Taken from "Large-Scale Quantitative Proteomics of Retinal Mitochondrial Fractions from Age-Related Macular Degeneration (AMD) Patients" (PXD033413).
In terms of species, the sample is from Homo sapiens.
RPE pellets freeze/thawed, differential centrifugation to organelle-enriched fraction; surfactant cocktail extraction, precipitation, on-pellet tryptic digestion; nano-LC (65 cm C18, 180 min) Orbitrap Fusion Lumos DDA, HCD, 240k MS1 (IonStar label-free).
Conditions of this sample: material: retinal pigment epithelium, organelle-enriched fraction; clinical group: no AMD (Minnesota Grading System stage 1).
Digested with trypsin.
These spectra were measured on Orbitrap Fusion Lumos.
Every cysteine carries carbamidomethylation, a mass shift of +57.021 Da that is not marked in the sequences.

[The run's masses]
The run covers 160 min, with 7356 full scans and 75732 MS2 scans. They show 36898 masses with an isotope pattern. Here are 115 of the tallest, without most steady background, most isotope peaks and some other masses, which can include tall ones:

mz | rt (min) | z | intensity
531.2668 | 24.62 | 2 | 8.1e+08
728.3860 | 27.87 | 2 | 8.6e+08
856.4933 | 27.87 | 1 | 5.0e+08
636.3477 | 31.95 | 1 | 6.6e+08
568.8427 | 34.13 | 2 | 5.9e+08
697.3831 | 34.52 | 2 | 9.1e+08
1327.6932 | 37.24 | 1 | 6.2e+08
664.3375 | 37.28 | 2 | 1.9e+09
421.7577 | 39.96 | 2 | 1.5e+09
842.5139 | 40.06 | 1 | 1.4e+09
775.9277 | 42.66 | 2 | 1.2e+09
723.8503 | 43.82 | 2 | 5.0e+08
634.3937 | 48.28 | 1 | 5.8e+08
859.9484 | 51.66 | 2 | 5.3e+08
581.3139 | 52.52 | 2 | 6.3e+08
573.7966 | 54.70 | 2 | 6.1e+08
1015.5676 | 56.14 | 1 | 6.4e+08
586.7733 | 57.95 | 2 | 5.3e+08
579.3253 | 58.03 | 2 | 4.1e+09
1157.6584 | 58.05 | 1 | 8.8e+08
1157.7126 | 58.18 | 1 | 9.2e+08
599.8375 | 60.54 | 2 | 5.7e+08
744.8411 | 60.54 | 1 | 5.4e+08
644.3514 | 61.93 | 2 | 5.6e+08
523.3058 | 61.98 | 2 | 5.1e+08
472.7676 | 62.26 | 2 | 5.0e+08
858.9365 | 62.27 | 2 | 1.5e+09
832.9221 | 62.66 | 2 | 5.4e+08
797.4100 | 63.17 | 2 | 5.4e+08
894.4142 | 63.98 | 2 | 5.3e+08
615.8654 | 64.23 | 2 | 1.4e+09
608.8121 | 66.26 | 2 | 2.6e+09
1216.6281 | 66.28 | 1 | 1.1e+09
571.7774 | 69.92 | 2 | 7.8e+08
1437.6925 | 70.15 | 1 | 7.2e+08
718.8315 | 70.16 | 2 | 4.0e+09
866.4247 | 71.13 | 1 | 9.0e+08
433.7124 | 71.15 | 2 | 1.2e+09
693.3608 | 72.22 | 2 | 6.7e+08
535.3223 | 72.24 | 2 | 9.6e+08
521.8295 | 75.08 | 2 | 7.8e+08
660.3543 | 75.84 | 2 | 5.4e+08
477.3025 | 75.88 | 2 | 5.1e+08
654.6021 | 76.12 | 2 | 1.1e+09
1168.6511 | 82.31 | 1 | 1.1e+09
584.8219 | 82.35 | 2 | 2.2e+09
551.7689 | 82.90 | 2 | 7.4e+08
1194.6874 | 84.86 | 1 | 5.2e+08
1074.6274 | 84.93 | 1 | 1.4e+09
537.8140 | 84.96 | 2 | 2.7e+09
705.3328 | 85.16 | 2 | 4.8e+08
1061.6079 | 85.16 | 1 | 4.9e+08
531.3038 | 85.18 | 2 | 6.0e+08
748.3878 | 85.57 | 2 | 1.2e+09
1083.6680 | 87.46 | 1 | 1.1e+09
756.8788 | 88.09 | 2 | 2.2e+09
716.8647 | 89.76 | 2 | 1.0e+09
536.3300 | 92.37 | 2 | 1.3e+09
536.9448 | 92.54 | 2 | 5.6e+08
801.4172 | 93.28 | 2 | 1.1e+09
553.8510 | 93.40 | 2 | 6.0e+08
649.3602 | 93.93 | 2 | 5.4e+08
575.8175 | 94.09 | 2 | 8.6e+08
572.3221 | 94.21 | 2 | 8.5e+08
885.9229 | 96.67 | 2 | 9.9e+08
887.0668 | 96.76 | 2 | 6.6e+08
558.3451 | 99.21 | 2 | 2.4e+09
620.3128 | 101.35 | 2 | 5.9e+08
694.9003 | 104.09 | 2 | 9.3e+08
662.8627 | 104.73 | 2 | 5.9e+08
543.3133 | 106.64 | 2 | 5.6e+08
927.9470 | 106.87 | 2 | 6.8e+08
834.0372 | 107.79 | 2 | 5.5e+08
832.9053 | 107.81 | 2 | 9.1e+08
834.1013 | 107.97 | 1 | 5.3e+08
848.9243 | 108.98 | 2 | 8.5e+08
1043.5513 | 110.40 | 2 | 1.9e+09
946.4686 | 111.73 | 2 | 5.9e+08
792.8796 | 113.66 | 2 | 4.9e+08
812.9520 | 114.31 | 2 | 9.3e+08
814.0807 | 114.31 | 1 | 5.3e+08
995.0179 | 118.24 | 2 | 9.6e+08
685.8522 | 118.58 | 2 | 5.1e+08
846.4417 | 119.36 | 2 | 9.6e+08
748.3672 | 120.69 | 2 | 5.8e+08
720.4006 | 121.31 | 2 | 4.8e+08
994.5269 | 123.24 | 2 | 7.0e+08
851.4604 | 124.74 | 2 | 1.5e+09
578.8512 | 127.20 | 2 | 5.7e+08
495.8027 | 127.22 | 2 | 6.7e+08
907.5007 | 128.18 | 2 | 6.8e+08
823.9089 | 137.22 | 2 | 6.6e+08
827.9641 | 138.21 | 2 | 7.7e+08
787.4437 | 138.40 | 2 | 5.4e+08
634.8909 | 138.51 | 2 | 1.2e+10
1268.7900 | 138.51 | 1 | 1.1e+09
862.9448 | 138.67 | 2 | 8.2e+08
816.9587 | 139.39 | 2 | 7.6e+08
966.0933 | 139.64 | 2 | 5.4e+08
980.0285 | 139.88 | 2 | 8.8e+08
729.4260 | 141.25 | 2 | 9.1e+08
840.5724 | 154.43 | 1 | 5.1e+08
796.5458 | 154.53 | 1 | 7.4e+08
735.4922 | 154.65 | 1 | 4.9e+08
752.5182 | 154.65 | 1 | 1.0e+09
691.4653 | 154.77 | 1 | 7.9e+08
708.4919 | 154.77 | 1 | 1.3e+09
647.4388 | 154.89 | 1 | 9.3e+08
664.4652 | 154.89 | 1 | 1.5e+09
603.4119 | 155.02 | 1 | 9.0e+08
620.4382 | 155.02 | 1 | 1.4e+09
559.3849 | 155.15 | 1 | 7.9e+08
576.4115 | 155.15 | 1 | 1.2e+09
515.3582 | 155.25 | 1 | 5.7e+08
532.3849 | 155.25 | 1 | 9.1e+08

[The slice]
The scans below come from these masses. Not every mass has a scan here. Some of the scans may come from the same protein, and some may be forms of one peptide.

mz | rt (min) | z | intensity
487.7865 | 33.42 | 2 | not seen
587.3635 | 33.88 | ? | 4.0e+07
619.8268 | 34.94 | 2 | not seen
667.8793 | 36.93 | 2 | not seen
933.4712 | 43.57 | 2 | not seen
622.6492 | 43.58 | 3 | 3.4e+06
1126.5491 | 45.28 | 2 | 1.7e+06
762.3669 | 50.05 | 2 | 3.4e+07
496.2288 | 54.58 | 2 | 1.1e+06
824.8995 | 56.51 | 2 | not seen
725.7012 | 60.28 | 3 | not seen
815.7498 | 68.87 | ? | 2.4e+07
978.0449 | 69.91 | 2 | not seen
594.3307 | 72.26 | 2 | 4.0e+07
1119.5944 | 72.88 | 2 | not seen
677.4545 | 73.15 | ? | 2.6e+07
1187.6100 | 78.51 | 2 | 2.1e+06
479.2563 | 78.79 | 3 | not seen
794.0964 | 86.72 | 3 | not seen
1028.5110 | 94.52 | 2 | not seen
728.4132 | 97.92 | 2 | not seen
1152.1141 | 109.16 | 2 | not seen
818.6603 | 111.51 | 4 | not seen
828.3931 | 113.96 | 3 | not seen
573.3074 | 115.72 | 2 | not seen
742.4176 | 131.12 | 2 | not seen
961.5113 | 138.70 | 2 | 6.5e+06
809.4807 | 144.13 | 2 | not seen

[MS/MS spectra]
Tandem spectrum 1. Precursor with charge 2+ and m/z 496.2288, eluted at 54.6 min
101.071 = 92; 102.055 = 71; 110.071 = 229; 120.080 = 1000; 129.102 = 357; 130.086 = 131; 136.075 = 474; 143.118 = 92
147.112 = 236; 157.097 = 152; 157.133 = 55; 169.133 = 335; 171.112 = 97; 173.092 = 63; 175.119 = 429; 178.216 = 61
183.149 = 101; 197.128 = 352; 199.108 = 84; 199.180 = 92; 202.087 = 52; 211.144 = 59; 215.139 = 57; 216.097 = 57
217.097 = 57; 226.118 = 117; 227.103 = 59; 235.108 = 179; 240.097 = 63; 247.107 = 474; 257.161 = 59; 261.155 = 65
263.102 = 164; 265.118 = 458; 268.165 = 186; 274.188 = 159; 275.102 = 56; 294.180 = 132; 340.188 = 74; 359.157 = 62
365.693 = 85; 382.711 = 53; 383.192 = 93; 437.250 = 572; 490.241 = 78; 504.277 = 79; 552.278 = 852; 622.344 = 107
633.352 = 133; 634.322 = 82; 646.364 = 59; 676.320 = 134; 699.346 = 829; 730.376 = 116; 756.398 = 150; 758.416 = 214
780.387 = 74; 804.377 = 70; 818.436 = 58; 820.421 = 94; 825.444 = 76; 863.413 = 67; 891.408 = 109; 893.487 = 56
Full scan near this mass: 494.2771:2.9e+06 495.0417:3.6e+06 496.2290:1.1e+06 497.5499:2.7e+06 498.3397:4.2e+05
Ions assigned:
* 175.119 = y1+ +R
* 274.188 = y2+ +V
* 437.250 = y3+ +Y
* 552.278 = y4+ +D
* 699.346 = y5+ +F
* 257.161 = y2-NH3+
* 275.102 = b2-H2O+
* 102.055 = a1+
* 265.118 = a2+
* 235.108 = internal FD-CO
* 263.102 = internal FD
* 120.080 = imm. F
* 136.075 = imm. Y
Interpretation: EYFDYVR (0.99)

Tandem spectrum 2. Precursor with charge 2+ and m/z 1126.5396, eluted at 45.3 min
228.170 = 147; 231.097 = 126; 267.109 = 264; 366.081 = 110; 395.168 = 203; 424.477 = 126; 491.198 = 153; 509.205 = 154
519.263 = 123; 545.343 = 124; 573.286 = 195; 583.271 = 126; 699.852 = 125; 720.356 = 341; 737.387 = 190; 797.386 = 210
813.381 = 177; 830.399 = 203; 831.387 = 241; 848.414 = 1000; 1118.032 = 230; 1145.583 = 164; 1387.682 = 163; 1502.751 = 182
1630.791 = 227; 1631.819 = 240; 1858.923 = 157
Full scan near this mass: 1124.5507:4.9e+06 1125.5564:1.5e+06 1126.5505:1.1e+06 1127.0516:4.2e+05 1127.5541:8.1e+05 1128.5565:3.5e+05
Ions assigned:
* 545.343 = y4+
* 1145.583 = y9+
* 573.286 = y9++
* 1387.682 = y11+ +LE
* 1502.751 = y12+ +D
* 1630.791 = y13+ +Q
* 267.109 = b2+ +EH
* 395.168 = b3+ +Q
* 509.205 = b4+ +N
* 491.198 = b4-H2O+
* 1118.032 = p-NH3++
Interpretation: EHQNIQDLEIENEDLKER (0.90)

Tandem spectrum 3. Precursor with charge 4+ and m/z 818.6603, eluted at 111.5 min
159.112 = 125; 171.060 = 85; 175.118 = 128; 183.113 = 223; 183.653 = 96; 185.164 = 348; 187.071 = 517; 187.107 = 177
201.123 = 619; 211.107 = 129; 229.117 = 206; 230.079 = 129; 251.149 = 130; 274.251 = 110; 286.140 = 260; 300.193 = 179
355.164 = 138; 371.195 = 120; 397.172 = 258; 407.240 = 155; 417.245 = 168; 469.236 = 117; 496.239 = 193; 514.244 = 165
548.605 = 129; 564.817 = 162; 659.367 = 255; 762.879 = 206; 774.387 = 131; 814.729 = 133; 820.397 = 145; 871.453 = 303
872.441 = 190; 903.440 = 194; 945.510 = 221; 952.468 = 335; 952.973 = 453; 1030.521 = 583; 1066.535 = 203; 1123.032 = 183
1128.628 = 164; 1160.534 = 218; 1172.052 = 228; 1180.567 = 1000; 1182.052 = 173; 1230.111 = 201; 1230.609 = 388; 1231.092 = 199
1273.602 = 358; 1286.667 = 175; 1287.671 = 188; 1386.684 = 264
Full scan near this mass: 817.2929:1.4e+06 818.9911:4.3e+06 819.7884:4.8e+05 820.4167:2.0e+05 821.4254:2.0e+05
Ions assigned:
* 175.118 = y1+ +R
* 417.245 = y3+ +IE
* 659.367 = y5+ +EL
* 774.387 = y6+ +D
* 871.453 = y7+ +P
* 1160.534 = y9+ +EC
* 1273.602 = y10+ +L
* 1386.684 = y11+ +L
* 952.468 = y16++
* 1030.521 = y18++ +GV
* 1180.567 = y21++ +N[Deamidated]NA
* 1230.111 = y22++ +V
* 820.397 = y22+++
* 1286.667 = y23++ +L
* 229.117 = b2+ +EV
* 286.140 = b3+ +G
* 514.244 = b5+ +EV
* 1172.052 = y21-NH3++
* 211.107 = b2-H2O+
* 397.172 = b4-H2O+
* 496.239 = b5-H2O+
* 201.123 = a2+
* 159.112 = internal VS-CO
* 187.071 = internal GE
* 187.107 = internal VS
* 230.079 = internal N[Deamidated]N
* 251.149 = internal HL
* 300.193 = internal SVL
* 952.973 = y16++ 13C
* 1230.609 = y22++ 13C
Interpretation: EVGEVSVLVN[Deamidated]NAGVVSGHHLLECPDELIER (0.55); EVGEVSVLVNN[Deamidated]AGVVSGHHLLECPDELIER (0.35)
Positional isomers that this scan does not fully resolve.

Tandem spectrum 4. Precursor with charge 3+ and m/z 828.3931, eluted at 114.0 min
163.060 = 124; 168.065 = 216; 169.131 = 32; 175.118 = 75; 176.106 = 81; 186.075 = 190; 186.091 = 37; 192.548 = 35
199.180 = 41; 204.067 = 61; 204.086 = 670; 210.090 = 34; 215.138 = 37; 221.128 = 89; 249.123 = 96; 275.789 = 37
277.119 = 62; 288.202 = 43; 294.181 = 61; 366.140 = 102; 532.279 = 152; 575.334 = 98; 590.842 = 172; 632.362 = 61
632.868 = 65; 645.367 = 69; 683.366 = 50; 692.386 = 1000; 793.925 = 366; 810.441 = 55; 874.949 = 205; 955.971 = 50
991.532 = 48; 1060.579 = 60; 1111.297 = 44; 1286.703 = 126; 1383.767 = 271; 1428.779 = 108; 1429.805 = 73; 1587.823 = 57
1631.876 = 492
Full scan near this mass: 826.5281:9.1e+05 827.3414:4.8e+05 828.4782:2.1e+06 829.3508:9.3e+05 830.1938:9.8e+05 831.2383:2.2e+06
Ions assigned:
* 175.118 = y1+ +R
* 288.202 = y2+ +L
* 575.334 = y4+ +TW
* 590.842 = y10++
* 249.123 = b2+ +FT
* 632.362 = y11-H2O++
* 221.128 = a2+
* 168.065 = HexNAc-2H2O
* 186.075 = HexNAc-H2O
* 204.086 = HexNAc
* 366.140 = HexHexNAc
* 1428.779 = Y0+
* 1631.876 = Y1+
* 294.181 = internal PPV
* 632.868 = y11-H2O++ 13C
Interpretation: FTPPVVN[Glycan:HexNAc2Hex4]VTWLR (0.90)

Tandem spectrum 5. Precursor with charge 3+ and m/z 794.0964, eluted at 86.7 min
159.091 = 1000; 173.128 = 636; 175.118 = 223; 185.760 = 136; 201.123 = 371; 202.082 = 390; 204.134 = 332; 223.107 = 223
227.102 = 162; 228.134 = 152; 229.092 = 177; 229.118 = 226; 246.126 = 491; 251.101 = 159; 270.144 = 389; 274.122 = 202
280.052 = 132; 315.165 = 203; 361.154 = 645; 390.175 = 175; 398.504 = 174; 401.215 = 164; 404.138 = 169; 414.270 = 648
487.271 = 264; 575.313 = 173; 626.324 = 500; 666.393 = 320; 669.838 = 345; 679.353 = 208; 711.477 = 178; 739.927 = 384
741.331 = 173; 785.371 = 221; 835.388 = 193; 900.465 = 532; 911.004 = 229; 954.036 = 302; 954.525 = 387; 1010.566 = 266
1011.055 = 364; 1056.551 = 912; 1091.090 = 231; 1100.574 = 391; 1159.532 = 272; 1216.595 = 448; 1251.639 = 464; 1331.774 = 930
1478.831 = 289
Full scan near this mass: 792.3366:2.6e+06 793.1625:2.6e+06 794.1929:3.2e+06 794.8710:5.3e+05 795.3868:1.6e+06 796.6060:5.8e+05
Ions assigned:
* 711.477 = y6+
* 1331.774 = y11+
* 666.393 = y11++
* 739.927 = y12++ +F
* 954.036 = y17++
* 1010.566 = y18++ +L
* 201.123 = b2+ +SL
* 361.154 = b3+ +C
* 173.128 = a2+
* 228.134 = internal GGI
* 229.092 = internal NGG
* 315.165 = internal LSN
Interpretation: SLCLSNGGIFPETHRPLLLQK (0.90)

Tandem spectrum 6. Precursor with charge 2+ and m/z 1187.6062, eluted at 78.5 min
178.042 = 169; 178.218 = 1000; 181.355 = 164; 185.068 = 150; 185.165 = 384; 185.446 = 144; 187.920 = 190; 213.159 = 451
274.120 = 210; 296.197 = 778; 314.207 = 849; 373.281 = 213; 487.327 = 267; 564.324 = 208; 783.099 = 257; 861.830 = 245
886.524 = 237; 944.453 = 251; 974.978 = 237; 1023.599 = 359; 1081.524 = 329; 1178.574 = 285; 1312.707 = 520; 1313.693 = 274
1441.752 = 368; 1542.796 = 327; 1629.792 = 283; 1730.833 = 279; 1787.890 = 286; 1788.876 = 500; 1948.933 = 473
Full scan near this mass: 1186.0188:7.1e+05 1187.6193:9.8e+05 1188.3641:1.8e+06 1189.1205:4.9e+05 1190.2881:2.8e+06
Ions assigned:
* 373.281 = y3+ +LLK
* 487.327 = y4+ +N
* 886.524 = y8+
* 1023.599 = y9+ +H
* 1312.707 = y12+ +GMT
* 1441.752 = y13+ +E
* 1542.796 = y14+ +T
* 1787.890 = y17+ +GTS
* 1081.524 = y20++ +TIC
* 213.159 = b2+ +IV
* 314.207 = b3+ +T
* 944.453 = b18++
* 296.197 = b3-H2O+
* 185.165 = a2+
* 274.120 = internal IC
Interpretation: IVTICGTSTEGMTHTQAVNLLK (0.90)

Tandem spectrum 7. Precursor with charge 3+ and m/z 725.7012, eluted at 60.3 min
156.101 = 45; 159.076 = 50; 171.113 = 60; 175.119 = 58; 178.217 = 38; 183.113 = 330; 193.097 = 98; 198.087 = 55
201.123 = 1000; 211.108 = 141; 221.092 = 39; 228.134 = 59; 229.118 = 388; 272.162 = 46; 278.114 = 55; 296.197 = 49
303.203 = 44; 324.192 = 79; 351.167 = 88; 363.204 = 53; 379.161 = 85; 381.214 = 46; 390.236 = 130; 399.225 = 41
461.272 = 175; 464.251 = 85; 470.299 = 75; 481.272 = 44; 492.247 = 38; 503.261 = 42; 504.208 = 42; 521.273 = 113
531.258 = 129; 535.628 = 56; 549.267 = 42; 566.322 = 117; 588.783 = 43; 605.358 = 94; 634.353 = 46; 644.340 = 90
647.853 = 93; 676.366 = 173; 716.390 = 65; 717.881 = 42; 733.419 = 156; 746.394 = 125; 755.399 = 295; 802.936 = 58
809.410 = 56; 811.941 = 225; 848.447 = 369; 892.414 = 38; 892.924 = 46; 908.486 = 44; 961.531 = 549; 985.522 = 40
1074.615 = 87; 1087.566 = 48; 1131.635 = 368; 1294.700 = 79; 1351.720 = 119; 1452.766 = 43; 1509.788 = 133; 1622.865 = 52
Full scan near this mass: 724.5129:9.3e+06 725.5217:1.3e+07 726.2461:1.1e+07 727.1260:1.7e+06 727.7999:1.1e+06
Ions assigned: none made
Interpretation: no reliable match

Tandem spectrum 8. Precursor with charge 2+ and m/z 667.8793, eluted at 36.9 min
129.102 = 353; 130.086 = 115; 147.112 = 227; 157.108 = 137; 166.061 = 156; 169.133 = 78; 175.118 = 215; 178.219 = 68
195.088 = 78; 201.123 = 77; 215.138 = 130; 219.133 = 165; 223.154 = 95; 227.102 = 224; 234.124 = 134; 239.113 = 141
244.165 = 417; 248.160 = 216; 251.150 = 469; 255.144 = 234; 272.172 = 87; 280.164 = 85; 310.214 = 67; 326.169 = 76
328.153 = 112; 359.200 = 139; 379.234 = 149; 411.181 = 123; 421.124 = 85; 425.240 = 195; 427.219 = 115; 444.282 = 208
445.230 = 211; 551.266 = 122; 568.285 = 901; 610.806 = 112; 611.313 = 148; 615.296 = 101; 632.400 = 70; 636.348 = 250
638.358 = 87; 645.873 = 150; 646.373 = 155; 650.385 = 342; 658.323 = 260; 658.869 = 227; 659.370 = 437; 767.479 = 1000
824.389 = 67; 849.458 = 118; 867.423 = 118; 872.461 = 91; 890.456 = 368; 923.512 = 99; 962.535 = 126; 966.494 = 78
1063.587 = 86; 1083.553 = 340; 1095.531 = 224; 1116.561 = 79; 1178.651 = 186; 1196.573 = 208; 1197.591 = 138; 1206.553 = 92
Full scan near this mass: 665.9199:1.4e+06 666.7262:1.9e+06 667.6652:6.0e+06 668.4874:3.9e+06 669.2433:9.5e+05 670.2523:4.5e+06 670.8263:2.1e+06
Ions assigned:
* 175.118 = y1+ +R
* 272.172 = y2+ +P
* 767.479 = y7+
* 1178.651 = y11+
* 568.285 = b5+
* 849.458 = b8+ +PAL
* 962.535 = b9+ +L
* 1063.587 = b10+ +T
* 157.108 = y1-H2O+
* 255.144 = y2-NH3+
* 551.266 = b5-NH3+
* 658.869 = p-H2O++
* 659.370 = p-NH3++
Interpretation: RPQADPALLTPR (0.99)

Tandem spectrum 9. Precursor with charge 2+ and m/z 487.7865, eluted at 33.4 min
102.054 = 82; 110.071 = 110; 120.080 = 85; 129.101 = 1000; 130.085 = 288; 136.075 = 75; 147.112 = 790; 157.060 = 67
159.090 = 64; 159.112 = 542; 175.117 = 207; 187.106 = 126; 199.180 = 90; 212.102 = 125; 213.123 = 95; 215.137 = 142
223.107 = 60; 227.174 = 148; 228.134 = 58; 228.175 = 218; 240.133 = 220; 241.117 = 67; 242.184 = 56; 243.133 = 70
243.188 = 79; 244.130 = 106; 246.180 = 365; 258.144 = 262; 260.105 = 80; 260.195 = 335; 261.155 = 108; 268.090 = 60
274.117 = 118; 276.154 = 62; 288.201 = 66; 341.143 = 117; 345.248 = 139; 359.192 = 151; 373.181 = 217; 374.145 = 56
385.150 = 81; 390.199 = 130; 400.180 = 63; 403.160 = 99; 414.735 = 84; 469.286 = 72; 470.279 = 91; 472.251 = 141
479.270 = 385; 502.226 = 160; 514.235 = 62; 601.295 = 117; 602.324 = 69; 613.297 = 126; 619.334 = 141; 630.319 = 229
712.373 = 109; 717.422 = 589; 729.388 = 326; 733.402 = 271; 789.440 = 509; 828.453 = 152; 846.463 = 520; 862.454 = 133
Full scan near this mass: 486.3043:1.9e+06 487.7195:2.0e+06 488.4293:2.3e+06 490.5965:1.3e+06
Ions assigned:
* 147.112 = y1+ +K
* 246.180 = y2+ +V
* 345.248 = y3+ +V
* 717.422 = y6+ +SWV
* 846.463 = y7+ +E
* 258.144 = b2+ +KE
* 630.319 = b5+ +SWV
* 729.388 = b6+ +V
* 828.453 = b7+ +V
* 414.735 = b7++
* 129.101 = y1-H2O+
* 130.085 = y1-NH3+
* 240.133 = b2-H2O+
* 241.117 = b2-NH3+
* 514.235 = b4-NH3+
* 613.297 = b5-NH3+
* 712.373 = b6-NH3+
* 602.324 = a5+
* 479.270 = p-NH3++
* 274.117 = internal SW
* 373.181 = internal SWV
* 385.150 = internal ESW-H2O
* 403.160 = internal ESW
* 472.251 = internal SWVV
* 502.226 = internal ESWV
* 102.054 = imm. E
* 159.090 = imm. W
Interpretation: KESWVVVK (0.99)

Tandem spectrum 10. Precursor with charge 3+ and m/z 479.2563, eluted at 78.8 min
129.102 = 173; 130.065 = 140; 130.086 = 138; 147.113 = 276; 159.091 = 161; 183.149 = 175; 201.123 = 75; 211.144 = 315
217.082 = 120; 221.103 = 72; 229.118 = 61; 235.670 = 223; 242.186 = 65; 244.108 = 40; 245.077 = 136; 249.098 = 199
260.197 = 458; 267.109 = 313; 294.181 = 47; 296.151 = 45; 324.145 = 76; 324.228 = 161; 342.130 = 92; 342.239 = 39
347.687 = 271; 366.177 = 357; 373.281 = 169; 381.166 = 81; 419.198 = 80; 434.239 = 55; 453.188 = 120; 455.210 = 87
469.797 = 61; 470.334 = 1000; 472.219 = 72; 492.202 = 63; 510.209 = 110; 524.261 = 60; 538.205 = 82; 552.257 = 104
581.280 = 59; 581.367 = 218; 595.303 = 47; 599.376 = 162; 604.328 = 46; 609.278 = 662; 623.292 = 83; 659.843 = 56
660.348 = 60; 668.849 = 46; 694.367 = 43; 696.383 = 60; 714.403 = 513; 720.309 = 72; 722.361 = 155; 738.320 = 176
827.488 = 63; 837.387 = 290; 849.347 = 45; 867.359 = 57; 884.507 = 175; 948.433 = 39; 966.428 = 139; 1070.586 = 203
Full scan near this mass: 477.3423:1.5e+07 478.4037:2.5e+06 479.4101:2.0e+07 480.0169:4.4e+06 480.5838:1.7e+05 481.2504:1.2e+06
Ions assigned:
* 147.113 = y1+ +K
* 260.197 = y2+ +L
* 373.281 = y3+ +L
* 470.334 = y4+ +P
* 235.670 = y4++
* 599.376 = y5+ +E
* 714.403 = y6+ +D
* 827.488 = y7+ +L
* 884.507 = y8+ +G
* 1070.586 = y9+ +W
* 604.328 = y10++ +H
* 668.849 = y11++ +E
* 229.118 = b2+ +VE
* 366.177 = b3+ +H
* 552.257 = b4+ +W
* 609.278 = b5+ +G
* 722.361 = b6+ +L
* 837.387 = b7+ +D
* 419.198 = b7++
* 966.428 = b8+ +E
* 129.102 = y1-H2O+
* 130.086 = y1-NH3+
* 242.186 = y2-H2O+
* 581.367 = y5-H2O+
* 659.843 = y11-H2O++
* 201.123 = a2+
* 524.261 = a4+
* 581.280 = a5+
* 694.367 = a6+
* 183.149 = internal PL-CO
* 211.144 = internal PL
* 217.082 = internal DE-CO
* 244.108 = internal WG
* 245.077 = internal DE
* 249.098 = internal EH-H2O
* 267.109 = internal EH
* 296.151 = internal HW-CO
* 324.145 = internal HW
* 324.228 = internal PLL
* 342.130 = internal DEP
* 381.166 = internal HWG
* 453.188 = internal EHW
* 455.210 = internal LDEP
* 472.219 = internal WGLD
* 510.209 = internal EHWG
* 159.091 = imm. W
* 660.348 = y11-H2O++ 13C
Interpretation: VEHWGLDEPLLK (0.99)

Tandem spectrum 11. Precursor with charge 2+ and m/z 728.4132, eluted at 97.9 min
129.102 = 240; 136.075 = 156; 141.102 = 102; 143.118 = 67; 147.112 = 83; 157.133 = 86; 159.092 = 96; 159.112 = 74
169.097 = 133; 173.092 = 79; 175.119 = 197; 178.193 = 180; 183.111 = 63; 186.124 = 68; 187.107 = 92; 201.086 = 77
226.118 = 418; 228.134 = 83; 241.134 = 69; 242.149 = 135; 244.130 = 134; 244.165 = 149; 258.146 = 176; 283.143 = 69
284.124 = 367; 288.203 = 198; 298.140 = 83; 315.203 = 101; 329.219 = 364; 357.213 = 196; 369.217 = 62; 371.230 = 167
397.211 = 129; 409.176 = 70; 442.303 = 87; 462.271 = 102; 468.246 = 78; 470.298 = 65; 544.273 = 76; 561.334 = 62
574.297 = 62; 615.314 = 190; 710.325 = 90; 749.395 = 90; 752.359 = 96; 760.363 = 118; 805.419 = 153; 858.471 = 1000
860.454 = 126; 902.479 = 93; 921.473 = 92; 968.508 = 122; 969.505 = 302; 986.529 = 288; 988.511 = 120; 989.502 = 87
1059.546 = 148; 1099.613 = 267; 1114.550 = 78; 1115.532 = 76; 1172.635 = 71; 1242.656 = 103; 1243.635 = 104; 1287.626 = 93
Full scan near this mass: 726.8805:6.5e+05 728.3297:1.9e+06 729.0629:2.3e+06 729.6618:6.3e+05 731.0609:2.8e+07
Ions assigned:
* 147.112 = y1+ +K
* 244.165 = y2+ +P
* 315.203 = y3+ +A
* 462.271 = y4+ +F
* 561.334 = y5+ +V
* 858.471 = y8+ +PAE
* 986.529 = y9+ +Q
* 1099.613 = y10+ +I
* 187.107 = b2+ +VS
* 244.130 = b3+ +G
* 357.213 = b4+ +L
* 470.298 = b5+ +I
* 129.102 = y1-H2O+
* 969.505 = y9-NH3+
* 169.097 = b2-H2O+
* 226.118 = b3-H2O+
* 159.112 = a2+
* 329.219 = a4+
* 442.303 = a5+
* 258.146 = internal SGL
* 298.140 = internal PAE
* 371.230 = internal SGLI
* 397.211 = internal PAEV
* 544.273 = internal PAEVF
* 615.314 = internal PAEVFA
Interpretation: VSGLIQPAEVFAPK (0.99)

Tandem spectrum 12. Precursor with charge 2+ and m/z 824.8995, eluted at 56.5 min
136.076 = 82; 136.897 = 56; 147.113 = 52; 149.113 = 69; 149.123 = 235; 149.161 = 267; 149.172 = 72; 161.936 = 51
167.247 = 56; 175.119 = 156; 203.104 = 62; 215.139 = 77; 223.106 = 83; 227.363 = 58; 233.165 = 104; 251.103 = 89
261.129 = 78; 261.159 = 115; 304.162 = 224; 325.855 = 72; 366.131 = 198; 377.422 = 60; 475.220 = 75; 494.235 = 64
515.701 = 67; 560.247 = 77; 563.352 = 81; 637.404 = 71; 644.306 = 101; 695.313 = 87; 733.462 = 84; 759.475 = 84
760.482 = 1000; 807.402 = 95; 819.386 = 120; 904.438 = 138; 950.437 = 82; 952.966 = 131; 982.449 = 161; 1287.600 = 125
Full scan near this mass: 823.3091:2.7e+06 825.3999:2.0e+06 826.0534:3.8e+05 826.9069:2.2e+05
Ions assigned:
* 175.119 = y1+ +R
* 304.162 = y2+ +E
* 819.386 = y7+
* 982.449 = y8+ +Y
* 1287.600 = y11+ +PAH
* 644.306 = y11++
* 261.159 = b2+ +FI
* 233.165 = a2+
* 366.131 = internal YSD
* 136.076 = imm. Y
Interpretation: FITPAHYSDVVDER (0.99)

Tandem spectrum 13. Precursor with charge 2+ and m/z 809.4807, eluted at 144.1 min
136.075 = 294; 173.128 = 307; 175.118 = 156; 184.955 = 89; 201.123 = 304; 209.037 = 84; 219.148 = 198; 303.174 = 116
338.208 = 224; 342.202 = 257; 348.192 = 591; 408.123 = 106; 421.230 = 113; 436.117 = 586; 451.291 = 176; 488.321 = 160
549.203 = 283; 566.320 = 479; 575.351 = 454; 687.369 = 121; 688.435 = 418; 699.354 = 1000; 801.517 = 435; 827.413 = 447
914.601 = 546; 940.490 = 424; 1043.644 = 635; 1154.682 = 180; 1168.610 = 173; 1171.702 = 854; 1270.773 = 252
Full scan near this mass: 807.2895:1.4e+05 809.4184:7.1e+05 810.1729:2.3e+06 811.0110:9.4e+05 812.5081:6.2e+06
Ions assigned:
* 175.118 = y1+ +R
* 488.321 = y4+ +TLV
* 575.351 = y5+ +S
* 688.435 = y6+ +L
* 801.517 = y7+ +L
* 914.601 = y8+ +L
* 1043.644 = y9+ +E
* 1171.702 = y10+ +Q
* 1270.773 = y11+ +V
* 201.123 = b2+ +SL
* 348.192 = b3+ +F
* 1154.682 = y10-NH3+
* 173.128 = a2+
Interpretation: SLFVQELLLSTLVR (0.99)

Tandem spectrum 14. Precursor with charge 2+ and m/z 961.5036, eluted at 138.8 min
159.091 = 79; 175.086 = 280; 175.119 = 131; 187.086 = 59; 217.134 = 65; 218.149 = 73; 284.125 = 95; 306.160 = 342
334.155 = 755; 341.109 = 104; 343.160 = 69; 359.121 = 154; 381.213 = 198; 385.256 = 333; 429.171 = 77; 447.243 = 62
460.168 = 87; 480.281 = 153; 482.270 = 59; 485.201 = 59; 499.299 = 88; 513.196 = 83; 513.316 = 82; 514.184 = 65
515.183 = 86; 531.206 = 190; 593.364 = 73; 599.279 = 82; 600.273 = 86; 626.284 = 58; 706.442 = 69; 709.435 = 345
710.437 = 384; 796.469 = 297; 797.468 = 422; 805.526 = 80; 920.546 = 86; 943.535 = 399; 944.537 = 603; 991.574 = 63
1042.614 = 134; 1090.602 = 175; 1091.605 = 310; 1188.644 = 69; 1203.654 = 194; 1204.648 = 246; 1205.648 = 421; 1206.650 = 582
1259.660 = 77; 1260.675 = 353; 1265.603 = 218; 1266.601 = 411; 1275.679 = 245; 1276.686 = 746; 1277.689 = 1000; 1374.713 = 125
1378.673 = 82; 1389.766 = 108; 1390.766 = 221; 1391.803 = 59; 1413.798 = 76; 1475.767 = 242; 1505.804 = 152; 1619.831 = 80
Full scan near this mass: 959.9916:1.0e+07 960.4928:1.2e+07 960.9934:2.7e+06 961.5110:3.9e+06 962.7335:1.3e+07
Ions assigned:
* 218.149 = y2+ +AK
* 381.213 = y3+ +Y
* 480.281 = y4+ +V
* 593.364 = y5+ +I
* 706.442 = y6+ +L
* 805.526 = y7+ +V
* 920.546 = y8+ +D
* 991.574 = y9+ +A
* 1203.654 = y11+ +PD
* 1260.675 = y12+ +G
* 1374.713 = y13+ +N
* 1475.767 = y14+ +T
* 334.155 = b2+ +FW
* 447.243 = b3+ +I
* 306.160 = a2+
* 284.125 = internal PDA
* 159.091 = imm. W
Interpretation: FWITNGPDADVLIVYAK (0.99)
Apparently also in the isolation window: ATENDIANFFSPLNPIR (2+), giving y1+ 175.119, y3+ 385.256, y4+ 499.299, b5+ 531.206, y6+ 709.435, y7+ 796.469, y8+ 943.535, y9+ 1090.602, y10+ 1204.648, y11+ 1275.679

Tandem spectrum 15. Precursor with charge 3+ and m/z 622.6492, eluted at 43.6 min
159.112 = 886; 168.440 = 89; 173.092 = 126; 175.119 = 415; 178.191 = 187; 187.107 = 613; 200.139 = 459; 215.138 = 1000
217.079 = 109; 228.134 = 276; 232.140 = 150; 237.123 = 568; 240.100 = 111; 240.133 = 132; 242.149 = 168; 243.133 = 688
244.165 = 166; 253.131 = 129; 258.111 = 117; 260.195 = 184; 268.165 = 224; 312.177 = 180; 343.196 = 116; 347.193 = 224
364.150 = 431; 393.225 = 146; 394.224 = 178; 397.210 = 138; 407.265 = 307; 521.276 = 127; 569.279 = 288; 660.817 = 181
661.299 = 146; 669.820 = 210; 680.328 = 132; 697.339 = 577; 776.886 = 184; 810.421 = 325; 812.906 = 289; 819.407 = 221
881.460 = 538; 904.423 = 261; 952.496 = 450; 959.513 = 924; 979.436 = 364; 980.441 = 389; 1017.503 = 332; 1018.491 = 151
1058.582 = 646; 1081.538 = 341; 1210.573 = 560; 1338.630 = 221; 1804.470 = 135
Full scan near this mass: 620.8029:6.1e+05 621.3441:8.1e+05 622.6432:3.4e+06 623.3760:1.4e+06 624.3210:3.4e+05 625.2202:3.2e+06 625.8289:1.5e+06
Ions assigned:
* 175.119 = y1+ +R
* 312.177 = y2+ +H
* 569.279 = y4+ +QE
* 697.339 = y5+ +Q
* 810.421 = y6+ +I
* 881.460 = y7+ +A
* 952.496 = y8+ +A
* 1081.538 = y9+ +E
* 1210.573 = y10+ +E
* 1338.630 = y11+ +Q
* 669.820 = y11++
* 776.886 = y13++ +TL
* 243.133 = b2+ +LE
* 660.817 = y11-H2O++
* 661.299 = y11-NH3++
* 397.210 = b4-H2O+
* 215.138 = a2+
* 343.196 = internal TLQ
Interpretation: LEATLQEEAAIQQEHR (0.99)

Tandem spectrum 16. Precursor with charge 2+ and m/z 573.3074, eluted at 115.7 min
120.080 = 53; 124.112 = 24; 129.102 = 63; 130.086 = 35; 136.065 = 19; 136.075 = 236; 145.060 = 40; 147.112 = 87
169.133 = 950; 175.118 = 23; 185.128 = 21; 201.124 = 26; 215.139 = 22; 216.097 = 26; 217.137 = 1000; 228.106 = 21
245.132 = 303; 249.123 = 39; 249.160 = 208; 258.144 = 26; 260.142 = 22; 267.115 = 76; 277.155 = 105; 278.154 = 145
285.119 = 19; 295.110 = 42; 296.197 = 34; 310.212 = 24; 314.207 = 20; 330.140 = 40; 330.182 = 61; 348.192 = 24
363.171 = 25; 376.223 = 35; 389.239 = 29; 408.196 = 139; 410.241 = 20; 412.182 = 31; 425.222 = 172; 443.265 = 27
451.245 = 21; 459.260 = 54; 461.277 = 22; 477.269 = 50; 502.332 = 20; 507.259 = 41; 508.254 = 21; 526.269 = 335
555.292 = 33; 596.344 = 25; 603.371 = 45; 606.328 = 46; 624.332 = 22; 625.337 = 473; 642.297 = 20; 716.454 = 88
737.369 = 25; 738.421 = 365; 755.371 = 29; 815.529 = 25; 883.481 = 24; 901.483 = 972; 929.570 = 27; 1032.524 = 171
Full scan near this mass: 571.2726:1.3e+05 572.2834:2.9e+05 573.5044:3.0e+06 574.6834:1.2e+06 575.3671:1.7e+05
Ions assigned:
* 147.112 = y1+ +K
* 278.154 = y2+ +M
* 425.222 = y3+ +F
* 526.269 = y4+ +T
* 625.337 = y5+ +V
* 738.421 = y6+ +I
* 901.483 = y7+ +Y
* 451.245 = y7++
* 1032.524 = y8+ +M
* 245.132 = b2+ +LM
* 408.196 = b3+ +Y
* 129.102 = y1-H2O+
* 130.086 = y1-NH3+
* 260.142 = y2-H2O+
* 508.254 = y4-H2O+
* 883.481 = y7-H2O+
* 217.137 = a2+
* 201.124 = internal VT
* 249.123 = internal TF
* 249.160 = internal YI-CO
* 267.115 = internal MY-CO
* 277.155 = internal YI
* 295.110 = internal MY
* 296.197 = internal IVT-H2O
* 314.207 = internal IVT
* 330.182 = internal VTF-H2O
* 348.192 = internal VTF
* 376.223 = internal YIV
* 461.277 = internal IVTF
* 477.269 = internal YIVT
* 507.259 = internal MYIV
* 120.080 = imm. F
* 136.075 = imm. Y
Interpretation: LMYIVTFMK (0.99)

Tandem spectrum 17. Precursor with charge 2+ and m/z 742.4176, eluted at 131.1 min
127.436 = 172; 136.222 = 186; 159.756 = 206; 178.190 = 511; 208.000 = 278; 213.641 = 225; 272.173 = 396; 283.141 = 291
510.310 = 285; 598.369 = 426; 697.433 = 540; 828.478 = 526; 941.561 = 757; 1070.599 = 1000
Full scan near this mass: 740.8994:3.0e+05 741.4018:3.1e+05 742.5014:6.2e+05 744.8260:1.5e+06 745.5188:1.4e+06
Ions assigned:
* 272.173 = y2+ +PR
* 598.369 = y5+ +LNV
* 697.433 = y6+ +V
* 828.478 = y7+ +M
* 941.561 = y8+ +L
* 1070.599 = y9+ +E
* 283.141 = b4-H2O+
Interpretation: GATALELMVLNVPR (0.90)

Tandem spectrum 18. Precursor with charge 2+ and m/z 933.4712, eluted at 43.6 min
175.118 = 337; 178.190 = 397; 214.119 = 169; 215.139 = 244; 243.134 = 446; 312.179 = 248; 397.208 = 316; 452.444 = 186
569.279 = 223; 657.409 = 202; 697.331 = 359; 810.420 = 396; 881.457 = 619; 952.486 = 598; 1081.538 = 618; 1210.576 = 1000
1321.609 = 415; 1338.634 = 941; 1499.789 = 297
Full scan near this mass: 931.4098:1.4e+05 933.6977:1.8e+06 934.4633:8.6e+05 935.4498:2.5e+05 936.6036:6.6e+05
The same neutral mass as scan 15, in a different charge state and at about the same time. Recurring here: scan 15's y4+, y5+, y6+, y7+, y8+, y9+, y10+ and y11+.
Ions assigned:
* 175.118 = y1+ +R
* 312.179 = y2+ +H
* 569.279 = y4+ +QE
* 697.331 = y5+ +Q
* 810.420 = y6+ +I
* 881.457 = y7+ +A
* 952.486 = y8+ +A
* 1081.538 = y9+ +E
* 1210.576 = y10+ +E
* 1338.634 = y11+ +Q
* 243.134 = b2+ +LE
* 1321.609 = y11-NH3+
* 397.208 = b4-H2O+
* 215.139 = a2+
Interpretation: LEATLQEEAAIQQEHR (0.99)

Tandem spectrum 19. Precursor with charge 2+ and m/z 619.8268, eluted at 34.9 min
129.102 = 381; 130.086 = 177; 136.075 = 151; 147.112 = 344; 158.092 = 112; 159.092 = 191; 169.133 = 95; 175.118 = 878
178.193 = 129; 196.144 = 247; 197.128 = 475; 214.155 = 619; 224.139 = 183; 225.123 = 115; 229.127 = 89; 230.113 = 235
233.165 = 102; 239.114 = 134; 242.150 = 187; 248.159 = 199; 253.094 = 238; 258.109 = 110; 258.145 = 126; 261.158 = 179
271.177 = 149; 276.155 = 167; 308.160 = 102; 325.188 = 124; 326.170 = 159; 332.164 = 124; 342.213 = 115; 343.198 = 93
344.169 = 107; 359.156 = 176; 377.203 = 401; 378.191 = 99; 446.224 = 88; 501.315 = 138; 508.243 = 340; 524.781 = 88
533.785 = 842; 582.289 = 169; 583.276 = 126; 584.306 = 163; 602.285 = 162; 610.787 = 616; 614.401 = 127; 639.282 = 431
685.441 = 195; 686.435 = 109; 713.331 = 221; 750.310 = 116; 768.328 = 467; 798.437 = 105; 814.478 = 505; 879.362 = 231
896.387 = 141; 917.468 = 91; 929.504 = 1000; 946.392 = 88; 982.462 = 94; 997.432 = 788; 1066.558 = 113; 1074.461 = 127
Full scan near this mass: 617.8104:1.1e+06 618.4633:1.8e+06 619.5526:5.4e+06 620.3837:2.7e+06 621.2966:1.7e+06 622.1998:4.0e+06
Ions assigned:
* 175.118 = y1+ +R
* 501.315 = y4+ +NVL
* 614.401 = y5+ +I
* 685.441 = y6+ +A
* 814.478 = y7+ +E
* 929.504 = y8+ +D
* 1066.558 = y9+ +H
* 533.785 = y9++
* 584.306 = y10++ +T
* 158.092 = y1-NH3+
* 271.177 = y2-NH3+
* 524.781 = y9-H2O++
Interpretation: ATHDEAINVLR (0.99)
Apparently also in the isolation window: QLTQEMMTEK (2+), giving y1+ 147.112, b2+ 242.150, y2+ 276.155, b3+ 343.198, y3+ 377.203, y4+ 508.243, y5+ 639.282, y6+ 768.328, y7+ 896.387, y8+ 997.432

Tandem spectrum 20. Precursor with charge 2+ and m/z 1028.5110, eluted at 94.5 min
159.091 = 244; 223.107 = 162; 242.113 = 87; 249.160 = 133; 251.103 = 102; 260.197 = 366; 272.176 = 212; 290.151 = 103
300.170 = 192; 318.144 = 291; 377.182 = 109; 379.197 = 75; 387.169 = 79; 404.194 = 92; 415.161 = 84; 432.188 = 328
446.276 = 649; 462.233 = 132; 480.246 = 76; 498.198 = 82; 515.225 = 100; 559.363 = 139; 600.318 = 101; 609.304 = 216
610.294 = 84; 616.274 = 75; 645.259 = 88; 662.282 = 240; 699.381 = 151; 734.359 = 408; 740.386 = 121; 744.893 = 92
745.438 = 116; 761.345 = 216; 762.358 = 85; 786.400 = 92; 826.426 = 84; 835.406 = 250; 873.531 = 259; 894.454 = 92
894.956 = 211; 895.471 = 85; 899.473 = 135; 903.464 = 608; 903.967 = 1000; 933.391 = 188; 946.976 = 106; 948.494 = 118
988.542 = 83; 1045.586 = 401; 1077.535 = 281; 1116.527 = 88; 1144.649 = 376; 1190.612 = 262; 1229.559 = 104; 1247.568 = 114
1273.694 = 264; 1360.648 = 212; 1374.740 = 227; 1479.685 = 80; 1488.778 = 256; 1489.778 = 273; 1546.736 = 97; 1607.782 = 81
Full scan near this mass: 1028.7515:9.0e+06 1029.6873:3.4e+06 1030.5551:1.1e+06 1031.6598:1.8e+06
Ions assigned:
* 260.197 = y2+ +LK
* 446.276 = y3+ +W
* 559.363 = y4+ +I
* 745.438 = y5+ +W
* 873.531 = y6+ +K
* 1045.586 = y8+ +GD
* 1144.649 = y9+ +V
* 1273.694 = y10+ +E
* 1374.740 = y11+ +T
* 1488.778 = y12+ +N
* 744.893 = y12++
* 826.426 = y13++ +Y
* 903.464 = y15++ +PG
* 946.976 = y16++ +S
* 251.103 = b2+ +YS
* 894.454 = y15-H2O++
* 894.956 = y15-NH3++
* 387.169 = b4-H2O+
* 223.107 = a2+
* 242.113 = internal SPG
* 272.176 = internal WI-CO
* 300.170 = internal WI
* 318.144 = internal PGY
* 432.188 = internal PGYN
* 662.282 = internal PGYNTE
* 159.091 = imm. W
* 903.967 = y15++ 13C
* 1489.778 = y12+ 13C
Interpretation: YSPGYNTEVGDKWIWLK (0.99)

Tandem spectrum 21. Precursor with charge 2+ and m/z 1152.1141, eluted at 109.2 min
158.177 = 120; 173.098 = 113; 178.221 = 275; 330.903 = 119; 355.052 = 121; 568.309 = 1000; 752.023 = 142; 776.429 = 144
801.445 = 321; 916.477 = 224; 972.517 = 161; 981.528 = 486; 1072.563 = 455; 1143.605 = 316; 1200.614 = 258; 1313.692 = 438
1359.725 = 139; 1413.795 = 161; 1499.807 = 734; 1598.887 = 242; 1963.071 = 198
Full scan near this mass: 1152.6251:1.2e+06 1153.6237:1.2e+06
Ions assigned:
* 801.445 = y7+
* 916.477 = y8+ +D
* 1072.563 = y10+ +GV
* 1200.614 = y11+ +Q
* 1313.692 = y12+ +L
* 1499.807 = y14+ +SV
* 1598.887 = y15+ +V
* 981.528 = y18++ +PEH
* 568.309 = b5+
* 972.517 = b9-H2O+
* 1143.605 = p-NH3++
Interpretation: EVLPEHVSVLQGVDLSPDITR (0.90)

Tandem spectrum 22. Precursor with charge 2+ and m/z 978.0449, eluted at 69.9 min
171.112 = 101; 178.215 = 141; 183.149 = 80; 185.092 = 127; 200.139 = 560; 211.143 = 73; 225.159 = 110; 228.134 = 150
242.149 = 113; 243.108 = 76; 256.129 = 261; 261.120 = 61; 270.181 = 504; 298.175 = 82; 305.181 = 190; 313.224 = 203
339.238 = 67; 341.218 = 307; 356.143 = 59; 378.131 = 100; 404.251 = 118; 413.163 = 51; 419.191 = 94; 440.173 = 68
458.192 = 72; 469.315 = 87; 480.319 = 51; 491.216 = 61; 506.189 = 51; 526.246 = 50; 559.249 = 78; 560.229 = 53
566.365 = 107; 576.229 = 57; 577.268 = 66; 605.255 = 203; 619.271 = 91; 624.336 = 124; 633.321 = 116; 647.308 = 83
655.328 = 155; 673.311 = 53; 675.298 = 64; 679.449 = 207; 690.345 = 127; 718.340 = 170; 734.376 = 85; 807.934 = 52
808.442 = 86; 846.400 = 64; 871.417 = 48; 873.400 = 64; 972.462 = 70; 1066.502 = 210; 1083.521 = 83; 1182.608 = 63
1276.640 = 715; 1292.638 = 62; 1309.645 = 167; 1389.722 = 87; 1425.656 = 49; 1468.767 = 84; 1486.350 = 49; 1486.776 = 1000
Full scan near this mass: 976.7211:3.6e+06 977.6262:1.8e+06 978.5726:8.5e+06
Ions assigned:
* 305.181 = y3+ +SAK
* 404.251 = y4+ +V
* 624.336 = y6+ +GY
* 1066.502 = y10+
* 1276.640 = y12+ +PL
* 1389.722 = y13+ +L
* 1486.776 = y14+ +P
* 807.934 = y15++ +K
* 171.112 = b2+ +IG
* 270.181 = b3+ +V
* 341.218 = b4+ +A
* 469.315 = b5+ +K
* 566.365 = b6+ +P
* 679.449 = b7+ +L
* 200.139 = y2-H2O+
* 1468.767 = y14-H2O+
* 313.224 = a4+
* 183.149 = internal PL-CO
* 185.092 = internal SP
* 211.143 = internal PL
* 228.134 = internal GVA
* 298.175 = internal PLS
* 339.238 = internal KPL
* 356.143 = internal PEE
* 413.163 = internal PEEG
* 576.229 = internal PEEGY
* 675.298 = internal PEEGYV
* 808.442 = y15++ 13C
Interpretation: IGVAKPLPLSPEEGYVSAK (0.99)

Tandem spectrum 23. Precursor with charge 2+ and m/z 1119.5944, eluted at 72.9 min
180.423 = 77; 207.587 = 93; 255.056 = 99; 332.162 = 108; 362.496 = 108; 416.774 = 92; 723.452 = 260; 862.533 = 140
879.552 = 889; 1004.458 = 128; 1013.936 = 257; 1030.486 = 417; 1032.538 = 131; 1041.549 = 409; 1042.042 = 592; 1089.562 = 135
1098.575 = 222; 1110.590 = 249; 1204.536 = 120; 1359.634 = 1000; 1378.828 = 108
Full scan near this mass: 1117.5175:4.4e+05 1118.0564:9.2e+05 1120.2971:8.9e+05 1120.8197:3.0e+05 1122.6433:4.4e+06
Ions assigned:
* 879.552 = y8+
* 1030.486 = b9+
* 1359.634 = b12+ +TLD
* 1032.538 = b19++
* 862.533 = y8-NH3+
* 1110.590 = p-H2O++
Interpretation: MIMATNRPDTLDPALLRPGR (0.60)

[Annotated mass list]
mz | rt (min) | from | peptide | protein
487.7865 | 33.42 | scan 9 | KESWVVVK | RUSF1
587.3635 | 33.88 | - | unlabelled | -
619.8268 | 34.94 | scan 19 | ATHDEAINVLR | MPDZ
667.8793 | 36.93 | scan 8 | RPQADPALLTPR | MTIF2
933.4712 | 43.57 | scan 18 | LEATLQEEAAIQQEHR | LETM1
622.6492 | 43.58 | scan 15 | LEATLQEEAAIQQEHR | LETM1
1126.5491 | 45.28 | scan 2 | EHQNIQDLEIENEDLKER | UACA
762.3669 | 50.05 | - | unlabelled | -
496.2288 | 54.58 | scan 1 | EYFDYVR | PHYHIPL
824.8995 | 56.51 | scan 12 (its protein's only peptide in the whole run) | FITPAHYSDVVDER | RPAP2 (rests on one peptide)
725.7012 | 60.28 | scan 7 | unlabelled | -
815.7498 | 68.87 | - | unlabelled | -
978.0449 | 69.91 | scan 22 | IGVAKPLPLSPEEGYVSAK | MPDZ
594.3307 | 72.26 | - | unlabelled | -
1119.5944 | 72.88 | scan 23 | MIMATNRPDTLDPALLRPGR (uncertain) | PSMC6, if the peptide is right
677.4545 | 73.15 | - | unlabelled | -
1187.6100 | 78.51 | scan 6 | IVTICGTSTEGMTHTQAVNLLK | MPDZ
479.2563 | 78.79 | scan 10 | VEHWGLDEPLLK | HLA-DRA (or a close relative)
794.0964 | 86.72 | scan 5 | SLCLSNGGIFPETHRPLLLQK | MEST
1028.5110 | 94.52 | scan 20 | YSPGYNTEVGDKWIWLK | NDUFA10
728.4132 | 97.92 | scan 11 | VSGLIQPAEVFAPK | SBF2
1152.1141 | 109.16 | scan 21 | EVLPEHVSVLQGVDLSPDITR | EPM2AIP1
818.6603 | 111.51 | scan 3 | EVGEVSVLVN[Deamidated]NAGVVSGHHLLECPDELIER (site uncertain) | RDH10
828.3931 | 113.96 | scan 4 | FTPPVVN[Glycan:HexNAc2Hex4]VTWLR | HLA-DRA
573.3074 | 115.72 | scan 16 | LMYIVTFMK | RDH10
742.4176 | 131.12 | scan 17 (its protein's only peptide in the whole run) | GATALELMVLNVPR | F7 (rests on one peptide)
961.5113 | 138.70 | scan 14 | FWITNGPDADVLIVYAK | IVD
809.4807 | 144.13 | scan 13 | SLFVQELLLSTLVR | KCMF1

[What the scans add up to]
- Scans 3 and 16: 2 peptides of Retinol dehydrogenase 10 (RDH10, Q8IZV5). These scans cover residues 135-164 and 292-300 of its 341 residues.
- Scans 4 and 10: 2 peptides of HLA class II histocompatibility antigen, DR alpha chain (HLA-DRA, P01903). These scans cover residues 137-148 and 190-201 of its 254 residues. 1 of the peptides could also come from a close relative.
- Scans 6, 19 and 22: 3 peptides of Multiple PDZ domain protein (MPDZ, O75970). These scans cover residues 781-799, 1688-1698 and 1913-1934 of its 2070 residues.